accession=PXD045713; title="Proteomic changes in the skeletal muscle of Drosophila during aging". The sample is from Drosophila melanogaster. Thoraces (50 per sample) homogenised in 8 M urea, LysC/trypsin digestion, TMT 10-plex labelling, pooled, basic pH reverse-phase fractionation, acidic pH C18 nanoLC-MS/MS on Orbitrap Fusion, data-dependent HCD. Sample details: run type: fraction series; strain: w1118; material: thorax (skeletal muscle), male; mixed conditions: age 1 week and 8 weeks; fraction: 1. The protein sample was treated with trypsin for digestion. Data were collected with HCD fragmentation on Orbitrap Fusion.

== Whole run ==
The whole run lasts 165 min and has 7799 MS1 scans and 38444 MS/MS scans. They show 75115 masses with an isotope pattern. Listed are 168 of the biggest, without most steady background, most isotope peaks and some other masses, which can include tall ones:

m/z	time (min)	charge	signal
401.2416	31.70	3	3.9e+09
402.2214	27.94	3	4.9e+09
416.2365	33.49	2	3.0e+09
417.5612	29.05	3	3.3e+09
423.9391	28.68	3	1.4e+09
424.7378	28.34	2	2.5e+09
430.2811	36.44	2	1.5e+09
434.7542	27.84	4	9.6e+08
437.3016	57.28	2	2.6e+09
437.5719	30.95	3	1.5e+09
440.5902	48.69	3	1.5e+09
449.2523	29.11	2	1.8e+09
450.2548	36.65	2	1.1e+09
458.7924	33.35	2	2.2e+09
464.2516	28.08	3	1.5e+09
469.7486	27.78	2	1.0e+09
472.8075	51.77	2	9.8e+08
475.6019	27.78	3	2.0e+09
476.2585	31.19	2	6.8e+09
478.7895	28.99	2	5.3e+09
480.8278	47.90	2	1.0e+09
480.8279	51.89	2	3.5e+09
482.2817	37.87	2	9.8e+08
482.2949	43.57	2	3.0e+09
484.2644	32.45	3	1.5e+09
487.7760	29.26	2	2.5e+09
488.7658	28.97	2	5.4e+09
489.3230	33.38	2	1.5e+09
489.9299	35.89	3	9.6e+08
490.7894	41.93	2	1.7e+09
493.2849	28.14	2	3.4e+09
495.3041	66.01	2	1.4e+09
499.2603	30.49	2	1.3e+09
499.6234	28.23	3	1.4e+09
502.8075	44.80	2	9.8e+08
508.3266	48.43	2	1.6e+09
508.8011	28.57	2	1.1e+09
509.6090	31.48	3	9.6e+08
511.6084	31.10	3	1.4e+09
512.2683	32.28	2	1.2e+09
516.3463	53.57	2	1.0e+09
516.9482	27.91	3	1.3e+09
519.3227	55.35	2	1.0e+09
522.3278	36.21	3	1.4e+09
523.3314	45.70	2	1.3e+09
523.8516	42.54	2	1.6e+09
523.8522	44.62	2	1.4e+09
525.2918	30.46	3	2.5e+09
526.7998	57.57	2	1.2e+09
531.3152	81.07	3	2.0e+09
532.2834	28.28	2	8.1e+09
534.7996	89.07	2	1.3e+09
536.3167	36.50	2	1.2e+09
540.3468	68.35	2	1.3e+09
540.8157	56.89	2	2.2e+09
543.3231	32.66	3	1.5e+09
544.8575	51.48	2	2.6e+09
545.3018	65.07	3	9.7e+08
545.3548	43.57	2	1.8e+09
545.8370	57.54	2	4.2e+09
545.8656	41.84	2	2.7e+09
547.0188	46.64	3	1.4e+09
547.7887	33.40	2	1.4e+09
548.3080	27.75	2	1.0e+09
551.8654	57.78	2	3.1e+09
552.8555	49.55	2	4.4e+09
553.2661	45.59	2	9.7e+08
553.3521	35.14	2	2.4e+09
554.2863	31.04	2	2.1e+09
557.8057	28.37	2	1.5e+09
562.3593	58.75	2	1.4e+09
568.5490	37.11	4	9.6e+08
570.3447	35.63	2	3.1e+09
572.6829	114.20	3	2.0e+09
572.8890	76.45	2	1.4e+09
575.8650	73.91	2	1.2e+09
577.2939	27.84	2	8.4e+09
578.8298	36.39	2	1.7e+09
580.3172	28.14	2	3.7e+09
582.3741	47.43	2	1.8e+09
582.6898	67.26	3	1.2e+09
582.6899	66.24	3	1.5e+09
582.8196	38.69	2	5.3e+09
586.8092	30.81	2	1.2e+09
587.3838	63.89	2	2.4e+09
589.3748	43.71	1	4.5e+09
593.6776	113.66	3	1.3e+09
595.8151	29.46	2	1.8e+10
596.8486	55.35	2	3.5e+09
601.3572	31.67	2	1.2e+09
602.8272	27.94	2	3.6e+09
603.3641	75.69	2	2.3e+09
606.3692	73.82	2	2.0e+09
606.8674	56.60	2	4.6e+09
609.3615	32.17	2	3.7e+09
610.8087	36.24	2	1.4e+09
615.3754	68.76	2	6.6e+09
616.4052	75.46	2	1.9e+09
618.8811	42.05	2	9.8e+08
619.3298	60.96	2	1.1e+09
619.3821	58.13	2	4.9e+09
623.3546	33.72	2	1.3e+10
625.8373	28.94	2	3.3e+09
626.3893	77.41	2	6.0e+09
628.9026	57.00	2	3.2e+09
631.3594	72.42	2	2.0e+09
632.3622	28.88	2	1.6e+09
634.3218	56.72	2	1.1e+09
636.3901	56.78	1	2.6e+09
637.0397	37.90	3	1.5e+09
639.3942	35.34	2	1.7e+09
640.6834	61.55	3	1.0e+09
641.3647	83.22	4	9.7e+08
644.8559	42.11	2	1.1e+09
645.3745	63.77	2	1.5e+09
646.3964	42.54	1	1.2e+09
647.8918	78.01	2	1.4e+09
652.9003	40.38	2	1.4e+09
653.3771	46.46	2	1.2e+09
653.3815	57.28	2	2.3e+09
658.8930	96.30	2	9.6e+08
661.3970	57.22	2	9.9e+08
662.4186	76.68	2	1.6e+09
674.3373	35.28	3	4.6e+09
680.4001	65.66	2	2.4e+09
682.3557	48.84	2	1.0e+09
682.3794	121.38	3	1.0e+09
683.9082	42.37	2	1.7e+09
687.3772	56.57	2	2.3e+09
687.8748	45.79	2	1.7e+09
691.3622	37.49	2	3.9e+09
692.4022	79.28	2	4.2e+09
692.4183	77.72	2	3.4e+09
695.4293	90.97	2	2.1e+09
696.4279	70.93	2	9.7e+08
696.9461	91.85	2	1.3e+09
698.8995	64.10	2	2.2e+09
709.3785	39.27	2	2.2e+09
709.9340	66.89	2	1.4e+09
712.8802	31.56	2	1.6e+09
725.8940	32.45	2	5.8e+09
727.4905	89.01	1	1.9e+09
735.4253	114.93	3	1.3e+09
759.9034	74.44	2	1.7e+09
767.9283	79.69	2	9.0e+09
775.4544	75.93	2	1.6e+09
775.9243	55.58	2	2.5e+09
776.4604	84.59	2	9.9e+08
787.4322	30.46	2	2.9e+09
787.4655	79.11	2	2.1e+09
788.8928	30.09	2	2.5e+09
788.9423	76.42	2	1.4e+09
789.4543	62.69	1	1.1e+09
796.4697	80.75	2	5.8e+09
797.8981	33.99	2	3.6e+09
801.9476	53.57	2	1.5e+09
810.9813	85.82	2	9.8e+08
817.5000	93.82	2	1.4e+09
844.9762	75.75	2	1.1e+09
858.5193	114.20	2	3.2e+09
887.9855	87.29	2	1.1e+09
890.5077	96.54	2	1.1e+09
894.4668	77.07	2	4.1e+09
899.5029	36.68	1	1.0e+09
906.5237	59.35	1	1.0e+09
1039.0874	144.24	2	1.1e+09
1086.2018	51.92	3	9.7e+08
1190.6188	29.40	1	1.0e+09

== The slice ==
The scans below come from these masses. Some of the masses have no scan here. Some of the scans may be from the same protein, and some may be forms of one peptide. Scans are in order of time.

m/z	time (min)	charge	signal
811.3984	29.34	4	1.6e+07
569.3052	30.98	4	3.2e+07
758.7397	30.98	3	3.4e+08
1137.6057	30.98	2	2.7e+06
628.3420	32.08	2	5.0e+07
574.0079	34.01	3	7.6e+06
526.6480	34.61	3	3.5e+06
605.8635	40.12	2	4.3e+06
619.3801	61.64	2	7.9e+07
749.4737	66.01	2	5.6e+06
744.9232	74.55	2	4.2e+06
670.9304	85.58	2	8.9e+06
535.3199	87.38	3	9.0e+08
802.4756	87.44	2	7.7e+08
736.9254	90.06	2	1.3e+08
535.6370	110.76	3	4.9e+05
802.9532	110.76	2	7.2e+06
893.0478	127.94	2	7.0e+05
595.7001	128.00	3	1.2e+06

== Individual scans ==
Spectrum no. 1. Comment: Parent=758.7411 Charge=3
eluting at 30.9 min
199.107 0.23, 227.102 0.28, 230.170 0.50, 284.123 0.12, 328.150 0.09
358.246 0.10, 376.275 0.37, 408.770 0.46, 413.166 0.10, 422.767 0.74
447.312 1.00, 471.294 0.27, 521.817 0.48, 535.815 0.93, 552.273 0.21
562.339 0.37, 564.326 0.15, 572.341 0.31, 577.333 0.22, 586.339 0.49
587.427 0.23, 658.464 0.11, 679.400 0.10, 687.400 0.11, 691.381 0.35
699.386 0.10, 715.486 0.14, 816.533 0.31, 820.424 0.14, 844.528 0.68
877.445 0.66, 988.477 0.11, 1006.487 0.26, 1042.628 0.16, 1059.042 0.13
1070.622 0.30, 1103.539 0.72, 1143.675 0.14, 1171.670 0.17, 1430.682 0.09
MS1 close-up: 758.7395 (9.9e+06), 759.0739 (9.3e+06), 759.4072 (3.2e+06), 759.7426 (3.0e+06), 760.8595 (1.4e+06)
Identified fragments:
m/z 376.275: y1
m/z 447.312: y2
m/z 562.339: y3
m/z 691.381: y4
m/z 820.424: y5
m/z 877.445: y6
m/z 1006.487: y7
m/z 1103.539: y8
m/z 552.273: y8²⁺
m/z 1430.682: y11
m/z 587.427: b1
m/z 658.464: b2
m/z 715.486: b3
m/z 358.246: b3²⁺
m/z 844.528: b4
m/z 422.767: b4²⁺
m/z 471.294: b5²⁺
m/z 1070.622: b6
m/z 535.815: b6²⁺
m/z 1171.670: b7
m/z 586.339: b7²⁺
m/z 699.386: b9²⁺
m/z 988.477: y7-H2O
m/z 577.333: b7-H2O²⁺
m/z 816.533: a4
m/z 1042.628: a6
m/z 1143.675: a7
m/z 199.107: int TP
m/z 227.102: int EP
m/z 284.123: int GEP
m/z 328.150: int PET
m/z 413.166: int GEPE
m/z 230.170: cleaved tag
Rank 1: [TMT6plex]-K[TMT6plex]AGEPETPEGEEDAK[TMT6plex] - very strong

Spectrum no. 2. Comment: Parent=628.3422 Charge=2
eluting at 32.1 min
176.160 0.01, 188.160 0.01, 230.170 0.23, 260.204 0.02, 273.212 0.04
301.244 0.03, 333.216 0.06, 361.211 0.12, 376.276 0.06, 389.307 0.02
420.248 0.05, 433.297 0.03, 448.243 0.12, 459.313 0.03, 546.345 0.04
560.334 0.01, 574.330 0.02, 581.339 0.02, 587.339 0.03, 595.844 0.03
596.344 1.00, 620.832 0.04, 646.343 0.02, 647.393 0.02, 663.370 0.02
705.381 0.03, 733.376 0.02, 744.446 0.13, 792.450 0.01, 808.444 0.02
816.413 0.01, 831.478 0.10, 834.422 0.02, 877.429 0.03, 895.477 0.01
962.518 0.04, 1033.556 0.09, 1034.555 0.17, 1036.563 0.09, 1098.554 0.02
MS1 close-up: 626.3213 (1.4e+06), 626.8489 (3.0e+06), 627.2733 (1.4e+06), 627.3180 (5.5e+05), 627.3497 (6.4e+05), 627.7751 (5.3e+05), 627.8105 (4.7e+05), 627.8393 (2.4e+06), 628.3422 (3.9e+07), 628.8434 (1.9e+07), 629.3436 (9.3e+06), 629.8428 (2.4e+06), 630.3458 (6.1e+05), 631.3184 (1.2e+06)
Identified fragments:
m/z 376.276: y1
m/z 808.444: y5
m/z 895.477: y6
m/z 361.211: b1
m/z 448.243: b2
m/z 646.343: b4
m/z 733.376: b5
m/z 459.313: y2-CH4SO
m/z 546.345: y3-CH4SO
m/z 647.393: y4-CH4SO
m/z 744.446: y5-CH4SO
m/z 831.478: y6-CH4SO
m/z 816.413: b6-CH4SO
m/z 333.216: a1
m/z 420.248: a2
m/z 705.381: a5
m/z 596.344: precursor-CH4SO²⁺
m/z 230.170: cleaved tag
Rank 1: [TMT6plex]-MSPTSM[Oxidation]K[TMT6plex] - very strong

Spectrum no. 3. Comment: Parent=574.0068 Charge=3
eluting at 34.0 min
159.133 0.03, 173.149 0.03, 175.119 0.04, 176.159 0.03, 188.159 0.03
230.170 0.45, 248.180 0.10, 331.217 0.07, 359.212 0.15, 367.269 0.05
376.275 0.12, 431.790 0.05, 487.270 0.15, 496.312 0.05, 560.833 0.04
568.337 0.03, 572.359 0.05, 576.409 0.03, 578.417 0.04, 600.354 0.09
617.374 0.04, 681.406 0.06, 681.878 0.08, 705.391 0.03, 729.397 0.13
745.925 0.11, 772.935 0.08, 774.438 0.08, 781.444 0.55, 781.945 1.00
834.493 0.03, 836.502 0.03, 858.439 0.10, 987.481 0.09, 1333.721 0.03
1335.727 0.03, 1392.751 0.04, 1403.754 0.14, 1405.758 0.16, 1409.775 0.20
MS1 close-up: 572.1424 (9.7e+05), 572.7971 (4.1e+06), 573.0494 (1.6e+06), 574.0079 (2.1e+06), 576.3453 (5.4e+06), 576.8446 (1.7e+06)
Identified fragments:
m/z 376.275: y1
m/z 367.269: y2²⁺
m/z 431.790: y3²⁺
m/z 496.312: y4²⁺
m/z 560.833: y5²⁺
m/z 617.374: y6²⁺
m/z 681.406: y7²⁺
m/z 359.212: b1
m/z 487.270: b2
m/z 600.354: b3
m/z 729.397: b4
m/z 858.439: b5
m/z 987.481: b6
m/z 331.217: a1
m/z 572.359: a3
m/z 568.337: precursor-NH3³⁺
m/z 230.170: cleaved tag
Rank 1: [TMT6plex]-EQLEEEK[TMT6plex]K[TMT6plex] - very strong

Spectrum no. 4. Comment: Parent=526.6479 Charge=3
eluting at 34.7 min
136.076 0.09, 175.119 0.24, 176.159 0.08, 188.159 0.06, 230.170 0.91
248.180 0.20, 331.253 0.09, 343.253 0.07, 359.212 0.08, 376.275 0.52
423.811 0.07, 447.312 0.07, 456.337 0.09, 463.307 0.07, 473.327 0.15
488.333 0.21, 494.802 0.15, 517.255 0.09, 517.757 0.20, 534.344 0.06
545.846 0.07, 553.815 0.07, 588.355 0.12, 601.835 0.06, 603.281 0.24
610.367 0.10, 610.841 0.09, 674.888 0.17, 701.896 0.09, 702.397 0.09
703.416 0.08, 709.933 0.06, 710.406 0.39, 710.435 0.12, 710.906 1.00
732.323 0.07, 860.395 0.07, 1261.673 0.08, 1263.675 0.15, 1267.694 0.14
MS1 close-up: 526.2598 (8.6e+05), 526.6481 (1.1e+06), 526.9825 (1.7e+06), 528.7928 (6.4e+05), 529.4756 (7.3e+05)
Identified fragments:
m/z 376.275: y1
m/z 423.811: y3²⁺
m/z 488.333: y4²⁺
m/z 545.846: y5²⁺
m/z 610.367: y6²⁺
m/z 359.212: b1
m/z 603.281: b3
m/z 732.323: b4
m/z 601.835: b6²⁺
m/z 230.170: cleaved tag
Rank 1: [TMT6plex]-EEDELK[TMT6plex]K[TMT6plex] - very strong

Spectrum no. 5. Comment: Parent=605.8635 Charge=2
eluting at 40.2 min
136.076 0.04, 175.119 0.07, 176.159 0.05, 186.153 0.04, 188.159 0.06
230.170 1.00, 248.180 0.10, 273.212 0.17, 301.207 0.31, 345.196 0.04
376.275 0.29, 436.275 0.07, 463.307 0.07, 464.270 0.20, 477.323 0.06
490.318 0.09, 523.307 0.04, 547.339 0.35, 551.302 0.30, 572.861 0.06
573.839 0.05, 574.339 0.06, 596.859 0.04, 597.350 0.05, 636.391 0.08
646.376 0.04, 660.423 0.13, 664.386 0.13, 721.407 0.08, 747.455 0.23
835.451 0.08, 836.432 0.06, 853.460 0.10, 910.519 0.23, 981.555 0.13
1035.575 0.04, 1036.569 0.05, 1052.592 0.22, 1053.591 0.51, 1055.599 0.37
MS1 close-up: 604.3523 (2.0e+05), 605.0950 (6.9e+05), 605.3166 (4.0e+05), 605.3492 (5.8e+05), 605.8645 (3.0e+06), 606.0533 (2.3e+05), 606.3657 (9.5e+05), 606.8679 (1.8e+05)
Identified fragments:
m/z 376.275: y1
m/z 490.318: y2
m/z 547.339: y3
m/z 660.423: y4
m/z 747.455: y5
m/z 910.519: y6
m/z 301.207: b1
m/z 464.270: b2
m/z 551.302: b3
m/z 664.386: b4
m/z 721.407: b5
m/z 835.451: b6
m/z 646.376: b4-H2O
m/z 273.212: a1
m/z 436.275: a2
m/z 523.307: a3
m/z 636.391: a4
m/z 596.859: precursor-H2O²⁺
m/z 597.350: precursor-NH3²⁺
m/z 136.076: Imm-Y
m/z 230.170: cleaved tag
Rank 1: [TMT6plex]-AYSIGNK[TMT6plex] - very strong

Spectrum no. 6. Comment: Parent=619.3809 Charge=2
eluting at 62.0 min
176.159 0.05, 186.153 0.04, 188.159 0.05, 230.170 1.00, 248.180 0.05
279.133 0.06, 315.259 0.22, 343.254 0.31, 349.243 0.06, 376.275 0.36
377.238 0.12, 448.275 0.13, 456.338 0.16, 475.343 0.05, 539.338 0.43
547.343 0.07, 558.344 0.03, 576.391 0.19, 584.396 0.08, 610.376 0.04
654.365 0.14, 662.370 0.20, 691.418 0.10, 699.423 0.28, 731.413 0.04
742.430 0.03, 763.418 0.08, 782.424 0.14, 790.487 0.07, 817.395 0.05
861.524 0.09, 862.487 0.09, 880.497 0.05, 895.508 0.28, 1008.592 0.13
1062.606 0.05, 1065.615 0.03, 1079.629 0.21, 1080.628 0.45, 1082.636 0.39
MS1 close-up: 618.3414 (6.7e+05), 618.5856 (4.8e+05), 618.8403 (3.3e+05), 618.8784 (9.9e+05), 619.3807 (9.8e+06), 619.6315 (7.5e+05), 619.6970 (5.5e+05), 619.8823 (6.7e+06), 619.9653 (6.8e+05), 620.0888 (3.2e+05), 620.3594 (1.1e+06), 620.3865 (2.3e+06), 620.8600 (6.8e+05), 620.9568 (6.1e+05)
Identified fragments:
m/z 376.275: y1
m/z 475.343: y2
m/z 576.391: y3
m/z 691.418: y4
m/z 790.487: y5
m/z 861.524: y6
m/z 377.238: b1
m/z 448.275: b2
m/z 547.343: b3
m/z 662.370: b4
m/z 763.418: b5
m/z 862.487: b6
m/z 349.243: a1
m/z 610.376: precursor-H2O²⁺
m/z 230.170: cleaved tag
Rank 1: [TMT6plex]-FAVDTVK[TMT6plex] - very strong
Probable second peptide in the scan: [TMT6plex]-IGIADYK[TMT6plex] [z=2] - y2 539.338, b4 584.396, y3 654.365, b5 699.423, y6 895.508

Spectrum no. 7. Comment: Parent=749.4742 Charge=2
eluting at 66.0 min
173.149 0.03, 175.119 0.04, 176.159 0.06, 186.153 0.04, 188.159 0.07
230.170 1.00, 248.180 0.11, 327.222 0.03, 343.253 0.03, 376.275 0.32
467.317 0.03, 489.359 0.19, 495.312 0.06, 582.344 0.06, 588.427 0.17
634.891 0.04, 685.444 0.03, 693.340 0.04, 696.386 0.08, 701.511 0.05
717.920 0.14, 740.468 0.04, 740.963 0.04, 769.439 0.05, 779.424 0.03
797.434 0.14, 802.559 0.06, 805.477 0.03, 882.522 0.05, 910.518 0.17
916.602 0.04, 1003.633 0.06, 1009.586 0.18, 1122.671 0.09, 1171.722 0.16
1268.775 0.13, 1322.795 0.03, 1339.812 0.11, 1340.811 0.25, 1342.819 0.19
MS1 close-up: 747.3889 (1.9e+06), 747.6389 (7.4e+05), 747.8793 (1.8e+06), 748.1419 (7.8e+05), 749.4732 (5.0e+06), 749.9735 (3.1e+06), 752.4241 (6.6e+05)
Identified fragments:
m/z 376.275: y1
m/z 489.359: y2
m/z 588.427: y3
m/z 701.511: y4
m/z 802.559: y5
m/z 916.602: y6
m/z 1003.633: y7
m/z 1171.722: y9
m/z 327.222: b1
m/z 495.312: b3
m/z 582.344: b4
m/z 696.386: b5
m/z 797.434: b6
m/z 910.518: b7
m/z 1009.586: b8
m/z 1122.671: b9
m/z 779.424: b6-H2O
m/z 467.317: a3
m/z 769.439: a6
m/z 882.522: a7
m/z 740.468: precursor-H2O²⁺
m/z 740.963: precursor-NH3²⁺
m/z 230.170: cleaved tag
Rank 1: [TMT6plex]-PPASNTIVLK[TMT6plex] - very strong

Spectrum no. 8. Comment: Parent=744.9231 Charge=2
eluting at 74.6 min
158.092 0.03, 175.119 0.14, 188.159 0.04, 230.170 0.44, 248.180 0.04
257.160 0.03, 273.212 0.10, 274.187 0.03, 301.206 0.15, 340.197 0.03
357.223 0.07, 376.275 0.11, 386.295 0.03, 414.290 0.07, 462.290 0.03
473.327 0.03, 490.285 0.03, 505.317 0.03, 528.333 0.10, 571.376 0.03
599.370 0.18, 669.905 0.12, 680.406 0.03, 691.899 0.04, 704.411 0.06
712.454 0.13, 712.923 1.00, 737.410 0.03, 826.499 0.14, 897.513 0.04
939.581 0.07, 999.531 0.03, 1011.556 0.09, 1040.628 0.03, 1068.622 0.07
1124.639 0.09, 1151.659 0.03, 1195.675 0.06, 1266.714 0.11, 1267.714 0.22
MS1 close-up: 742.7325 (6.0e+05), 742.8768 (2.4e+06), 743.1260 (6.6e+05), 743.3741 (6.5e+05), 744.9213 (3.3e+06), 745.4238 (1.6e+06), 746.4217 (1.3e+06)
Identified fragments:
m/z 175.119: y1
m/z 274.187: y2
m/z 301.206: b1
m/z 414.290: b2
m/z 528.333: b3
m/z 599.370: b4
m/z 712.454: b5
m/z 826.499: b6
m/z 939.581: b7
m/z 1068.622: b8
m/z 158.092: y1-NH3
m/z 257.160: y2-NH3
m/z 357.223: y3-CH4SO
m/z 897.513: y8-CH4SO
m/z 1011.556: y9-CH4SO
m/z 1124.639: y10-CH4SO
m/z 1151.659: b9-CH4SO
m/z 273.212: a1
m/z 386.295: a2
m/z 571.376: a4
m/z 1040.628: a8
m/z 712.923: precursor-CH4SO²⁺
m/z 230.170: cleaved tag
Rank 1: [TMT6plex]-ALNAINLEM[Oxidation]VR - very strong

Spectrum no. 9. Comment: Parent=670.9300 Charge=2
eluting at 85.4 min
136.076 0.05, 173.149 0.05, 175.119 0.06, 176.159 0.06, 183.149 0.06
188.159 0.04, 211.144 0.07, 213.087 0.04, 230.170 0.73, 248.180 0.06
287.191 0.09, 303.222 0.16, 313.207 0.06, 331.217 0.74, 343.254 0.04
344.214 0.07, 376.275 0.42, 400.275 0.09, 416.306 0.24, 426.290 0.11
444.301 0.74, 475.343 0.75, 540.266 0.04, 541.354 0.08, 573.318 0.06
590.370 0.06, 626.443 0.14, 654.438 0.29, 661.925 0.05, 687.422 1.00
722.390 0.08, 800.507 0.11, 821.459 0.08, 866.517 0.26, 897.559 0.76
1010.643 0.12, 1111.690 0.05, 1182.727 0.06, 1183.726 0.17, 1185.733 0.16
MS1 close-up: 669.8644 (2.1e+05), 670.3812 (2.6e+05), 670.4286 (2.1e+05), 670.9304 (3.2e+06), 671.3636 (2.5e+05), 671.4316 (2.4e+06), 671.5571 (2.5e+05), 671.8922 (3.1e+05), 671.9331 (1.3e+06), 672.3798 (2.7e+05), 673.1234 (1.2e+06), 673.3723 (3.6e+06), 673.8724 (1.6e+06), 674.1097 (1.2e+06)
Identified fragments:
m/z 376.275: y1
m/z 475.343: y2
m/z 590.370: y3
m/z 687.422: y4
m/z 344.214: y4²⁺
m/z 800.507: y5
m/z 897.559: y6
m/z 1010.643: y7
m/z 331.217: b1
m/z 444.301: b2
m/z 541.354: b3
m/z 654.438: b4
m/z 866.517: b6
m/z 426.290: b2-H2O
m/z 303.222: a1
m/z 416.306: a2
m/z 626.443: a4
m/z 661.925: precursor-H2O²⁺
m/z 183.149: int LP-CO
m/z 211.144: int LP
m/z 213.087: int PD
m/z 230.170: cleaved tag
Rank 1: [TMT6plex]-TLPLPDVK[TMT6plex] - very strong

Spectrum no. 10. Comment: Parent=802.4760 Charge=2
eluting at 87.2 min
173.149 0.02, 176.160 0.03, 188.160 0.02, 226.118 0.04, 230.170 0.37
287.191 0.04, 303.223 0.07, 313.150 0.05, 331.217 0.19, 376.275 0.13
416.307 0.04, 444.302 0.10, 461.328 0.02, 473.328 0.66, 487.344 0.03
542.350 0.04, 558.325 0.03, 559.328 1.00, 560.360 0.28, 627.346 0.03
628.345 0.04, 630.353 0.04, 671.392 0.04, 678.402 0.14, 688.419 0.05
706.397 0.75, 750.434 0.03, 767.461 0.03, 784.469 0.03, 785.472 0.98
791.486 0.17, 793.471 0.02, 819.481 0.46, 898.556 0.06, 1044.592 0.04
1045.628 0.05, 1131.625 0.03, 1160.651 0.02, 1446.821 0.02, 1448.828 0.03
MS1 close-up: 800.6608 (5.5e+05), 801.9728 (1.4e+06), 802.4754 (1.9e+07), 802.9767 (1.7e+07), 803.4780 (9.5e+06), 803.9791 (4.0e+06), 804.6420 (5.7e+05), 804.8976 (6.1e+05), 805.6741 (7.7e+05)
Identified fragments:
m/z 376.275: y1
m/z 473.328: y2
m/z 560.360: y3
m/z 688.419: y4
m/z 785.472: y5
m/z 898.556: y6
m/z 1045.628: y7
m/z 1160.651: y8
m/z 331.217: b1
m/z 444.302: b2
m/z 559.328: b3
m/z 706.397: b4
m/z 819.481: b5
m/z 1044.592: b7
m/z 1131.625: b8
m/z 542.350: y3-H2O
m/z 671.392: y4-NH3
m/z 767.461: y5-H2O
m/z 303.223: a1
m/z 416.307: a2
m/z 678.402: a4
m/z 791.486: a5
m/z 793.471: precursor-H2O²⁺
m/z 226.118: int PQ
m/z 313.150: int PQS
m/z 230.170: cleaved tag
Rank 1: [TMT6plex]-TLDFIPQSPK[TMT6plex] - very strong

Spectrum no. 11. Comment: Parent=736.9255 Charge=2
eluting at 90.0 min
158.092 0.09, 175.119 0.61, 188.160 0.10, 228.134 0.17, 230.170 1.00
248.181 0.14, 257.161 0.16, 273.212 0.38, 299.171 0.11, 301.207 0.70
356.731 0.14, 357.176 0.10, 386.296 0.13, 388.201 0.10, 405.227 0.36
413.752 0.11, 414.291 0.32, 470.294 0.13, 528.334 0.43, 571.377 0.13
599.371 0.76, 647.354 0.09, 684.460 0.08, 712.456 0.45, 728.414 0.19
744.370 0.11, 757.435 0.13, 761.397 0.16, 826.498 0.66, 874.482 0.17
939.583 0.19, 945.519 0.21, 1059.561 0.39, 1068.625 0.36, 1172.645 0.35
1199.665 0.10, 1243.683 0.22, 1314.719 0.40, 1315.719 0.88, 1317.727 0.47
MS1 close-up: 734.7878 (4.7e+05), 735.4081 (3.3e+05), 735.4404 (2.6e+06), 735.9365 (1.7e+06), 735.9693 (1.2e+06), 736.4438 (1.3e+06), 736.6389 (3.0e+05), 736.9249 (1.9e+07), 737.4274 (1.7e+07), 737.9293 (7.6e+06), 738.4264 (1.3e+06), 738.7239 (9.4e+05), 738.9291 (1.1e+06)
Relative to scan 8, the neutral mass is about 16.00 Da lighter. Shared peaks include scan 8's b2, b3, b4, b5, b6, b7, b8 and y1.
Identified fragments:
m/z 175.119: y1
m/z 405.227: y3
m/z 647.354: y5
m/z 761.397: y6
m/z 874.482: y7
m/z 945.519: y8
m/z 1059.561: y9
m/z 1172.645: y10
m/z 301.207: b1
m/z 414.291: b2
m/z 528.334: b3
m/z 599.371: b4
m/z 712.456: b5
m/z 826.498: b6
m/z 939.583: b7
m/z 1068.625: b8
m/z 1199.665: b9
m/z 158.092: y1-NH3
m/z 257.161: y2-NH3
m/z 388.201: y3-NH3
m/z 744.370: y6-NH3
m/z 273.212: a1
m/z 386.296: a2
m/z 571.377: a4
m/z 684.460: a5
m/z 728.414: precursor-NH3²⁺
m/z 228.134: int LN
m/z 299.171: int LNA
m/z 357.176: int NLE
m/z 230.170: cleaved tag
Rank 1: [TMT6plex]-ALNAINLEMVR - very strong

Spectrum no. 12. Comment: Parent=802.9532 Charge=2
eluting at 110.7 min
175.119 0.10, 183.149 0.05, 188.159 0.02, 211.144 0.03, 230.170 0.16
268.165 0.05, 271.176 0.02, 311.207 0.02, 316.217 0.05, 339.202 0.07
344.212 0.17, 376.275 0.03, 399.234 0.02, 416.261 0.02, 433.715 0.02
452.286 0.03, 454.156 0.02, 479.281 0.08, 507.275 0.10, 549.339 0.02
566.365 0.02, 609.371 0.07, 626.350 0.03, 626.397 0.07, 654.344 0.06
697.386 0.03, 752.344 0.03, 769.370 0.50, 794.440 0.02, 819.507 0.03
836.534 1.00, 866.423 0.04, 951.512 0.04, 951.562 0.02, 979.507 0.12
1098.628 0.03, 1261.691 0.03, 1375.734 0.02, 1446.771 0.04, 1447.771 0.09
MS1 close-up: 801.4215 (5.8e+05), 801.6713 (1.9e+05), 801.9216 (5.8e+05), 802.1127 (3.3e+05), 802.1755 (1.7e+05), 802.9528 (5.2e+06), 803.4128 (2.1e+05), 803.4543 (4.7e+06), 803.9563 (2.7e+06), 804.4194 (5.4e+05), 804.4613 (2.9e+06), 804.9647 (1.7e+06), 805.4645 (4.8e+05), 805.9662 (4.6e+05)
Identified fragments:
m/z 175.119: y1
m/z 416.261: y4
m/z 626.397: y6
m/z 836.534: y8
m/z 951.562: y9
m/z 1098.628: y10
m/z 1261.691: y11
m/z 344.212: b1
m/z 507.275: b2
m/z 654.344: b3
m/z 769.370: b4
m/z 866.423: b5
m/z 979.507: b6
m/z 271.176: y2-NH3
m/z 399.234: y4-NH3
m/z 609.371: y6-NH3
m/z 819.507: y8-NH3
m/z 752.344: b4-NH3
m/z 316.217: a1
m/z 479.281: a2
m/z 626.350: a3
m/z 951.512: a6
m/z 794.440: precursor-NH3²⁺
m/z 183.149: int PL-CO
m/z 211.144: int PL
m/z 268.165: int PIG
m/z 339.202: int PIGA
m/z 452.286: int PIGAI
m/z 549.339: int PLPIGA
m/z 230.170: cleaved tag
Rank 1: [TMT6plex]-NYFDPLPIGAIR - very strong

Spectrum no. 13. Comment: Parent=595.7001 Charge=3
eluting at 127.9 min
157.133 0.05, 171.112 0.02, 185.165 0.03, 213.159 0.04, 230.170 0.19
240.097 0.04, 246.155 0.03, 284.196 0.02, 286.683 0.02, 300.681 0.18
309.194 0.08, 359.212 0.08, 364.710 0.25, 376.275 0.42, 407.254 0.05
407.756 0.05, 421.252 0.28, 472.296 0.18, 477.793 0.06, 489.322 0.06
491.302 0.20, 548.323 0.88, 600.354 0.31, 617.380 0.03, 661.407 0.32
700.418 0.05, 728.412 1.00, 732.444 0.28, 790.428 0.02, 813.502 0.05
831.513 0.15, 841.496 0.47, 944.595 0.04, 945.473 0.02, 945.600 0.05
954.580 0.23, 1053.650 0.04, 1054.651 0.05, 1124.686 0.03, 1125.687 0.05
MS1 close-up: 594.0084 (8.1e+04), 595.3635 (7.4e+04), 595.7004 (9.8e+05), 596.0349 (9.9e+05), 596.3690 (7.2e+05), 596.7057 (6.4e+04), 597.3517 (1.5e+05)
Identified fragments:
m/z 376.275: y1
m/z 491.302: y2
m/z 246.155: y2²⁺
m/z 548.323: y3
m/z 661.407: y4
m/z 732.444: y5
m/z 831.513: y6
m/z 944.595: y7
m/z 359.212: b1
m/z 472.296: b2
m/z 600.354: b3
m/z 728.412: b4
m/z 841.496: b5
m/z 954.580: b6
m/z 1053.650: b7
m/z 1124.686: b8
m/z 813.502: y6-H2O
m/z 407.254: y6-H2O²⁺
m/z 700.418: a4
m/z 171.112: int VA
m/z 185.165: int LV-CO
m/z 213.159: int LV
m/z 284.196: int LVA
m/z 230.170: cleaved tag
m/z 407.756: y6-H2O²⁺ iso1
m/z 1054.651: b7 iso1
Rank 1: [TMT6plex]-EIQQILVAIGDK[TMT6plex] - very strong

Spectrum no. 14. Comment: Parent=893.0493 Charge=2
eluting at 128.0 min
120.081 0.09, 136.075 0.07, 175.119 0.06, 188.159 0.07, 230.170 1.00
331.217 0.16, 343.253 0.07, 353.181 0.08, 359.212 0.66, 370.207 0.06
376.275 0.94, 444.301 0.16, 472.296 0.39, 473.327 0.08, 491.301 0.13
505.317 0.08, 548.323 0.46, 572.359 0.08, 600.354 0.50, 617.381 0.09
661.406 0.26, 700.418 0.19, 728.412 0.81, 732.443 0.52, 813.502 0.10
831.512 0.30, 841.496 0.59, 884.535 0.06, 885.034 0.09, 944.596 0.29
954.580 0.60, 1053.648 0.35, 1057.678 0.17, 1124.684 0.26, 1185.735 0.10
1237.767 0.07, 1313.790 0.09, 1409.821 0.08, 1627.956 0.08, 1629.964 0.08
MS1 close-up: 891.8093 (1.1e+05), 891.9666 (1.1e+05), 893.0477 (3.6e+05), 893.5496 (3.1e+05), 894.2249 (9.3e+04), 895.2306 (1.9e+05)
The same neutral mass as scan 13, in a different charge state and at about the same time. The peaks in common include that scan's b8, y1, y2, y3, y4, y5, y6 and y7.
Identified fragments:
m/z 376.275: y1
m/z 491.301: y2
m/z 548.323: y3
m/z 661.406: y4
m/z 732.443: y5
m/z 831.512: y6
m/z 944.596: y7
m/z 1057.678: y8
m/z 1185.735: y9
m/z 1313.790: y10
m/z 359.212: b1
m/z 472.296: b2
m/z 600.354: b3
m/z 728.412: b4
m/z 841.496: b5
m/z 954.580: b6
m/z 1053.648: b7
m/z 1124.684: b8
m/z 1237.767: b9
m/z 1409.821: b11
m/z 813.502: y6-H2O
m/z 331.217: a1
m/z 444.301: a2
m/z 572.359: a3
m/z 700.418: a4
m/z 884.535: precursor-NH3²⁺
m/z 370.207: int IQQ
m/z 230.170: cleaved tag
m/z 885.034: precursor-NH3²⁺ iso1
Rank 1: [TMT6plex]-EIQQILVAIGDK[TMT6plex] - very strong

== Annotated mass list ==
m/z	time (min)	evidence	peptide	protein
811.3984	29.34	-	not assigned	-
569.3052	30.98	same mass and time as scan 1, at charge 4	[TMT6plex]-K[TMT6plex]AGEPETPEGEEDAK[TMT6plex]	up
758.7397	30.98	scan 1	[TMT6plex]-K[TMT6plex]AGEPETPEGEEDAK[TMT6plex]	up
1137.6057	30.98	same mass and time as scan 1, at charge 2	[TMT6plex]-K[TMT6plex]AGEPETPEGEEDAK[TMT6plex]	up
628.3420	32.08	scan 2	[TMT6plex]-MSPTSM[Oxidation]K[TMT6plex]	Hibch
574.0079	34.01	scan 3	[TMT6plex]-EQLEEEK[TMT6plex]K[TMT6plex]	up
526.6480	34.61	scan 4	[TMT6plex]-EEDELK[TMT6plex]K[TMT6plex]	up
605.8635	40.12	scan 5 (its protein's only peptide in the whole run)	[TMT6plex]-AYSIGNK[TMT6plex]	chico (rests on one peptide)
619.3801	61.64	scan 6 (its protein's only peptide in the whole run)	[TMT6plex]-FAVDTVK[TMT6plex]	Taldo (rests on one peptide)
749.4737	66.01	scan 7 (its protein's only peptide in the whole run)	[TMT6plex]-PPASNTIVLK[TMT6plex]	Novel acetylcholine receptor chaperone (Q8T0T9) (rests on one peptide)
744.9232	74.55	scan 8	[TMT6plex]-ALNAINLEM[Oxidation]VR	Hibch
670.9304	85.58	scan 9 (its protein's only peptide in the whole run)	[TMT6plex]-TLPLPDVK[TMT6plex]	eIF4B (rests on one peptide)
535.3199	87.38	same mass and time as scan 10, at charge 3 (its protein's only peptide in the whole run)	[TMT6plex]-TLDFIPQSPK[TMT6plex]	Gs2 (rests on one peptide)
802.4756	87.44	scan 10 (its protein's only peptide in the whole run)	[TMT6plex]-TLDFIPQSPK[TMT6plex]	Gs2 (rests on one peptide)
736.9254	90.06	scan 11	[TMT6plex]-ALNAINLEMVR	Hibch
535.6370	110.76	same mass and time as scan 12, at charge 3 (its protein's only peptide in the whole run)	[TMT6plex]-NYFDPLPIGAIR	C4st (rests on one peptide)
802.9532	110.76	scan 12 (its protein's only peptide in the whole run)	[TMT6plex]-NYFDPLPIGAIR	C4st (rests on one peptide)
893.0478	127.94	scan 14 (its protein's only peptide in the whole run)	[TMT6plex]-EIQQILVAIGDK[TMT6plex]	Ufsp1 (rests on one peptide)
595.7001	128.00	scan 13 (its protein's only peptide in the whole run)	[TMT6plex]-EIQQILVAIGDK[TMT6plex]	Ufsp1 (rests on one peptide)

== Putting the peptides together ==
- Scans 1, 3 and 4: 3 peptides of Troponin T, skeletal muscle (up, P19351). These scans cover residues 67-73, 170-177 and 326-340 of its 397 residues.
- Scans 2, 8 and 11: 2 peptides of 3-hydroxyisobutyryl-CoA hydrolase, mitochondrial (Hibch, Q86BP1). These scans cover residues 65-75 and 301-307 of its 386 residues.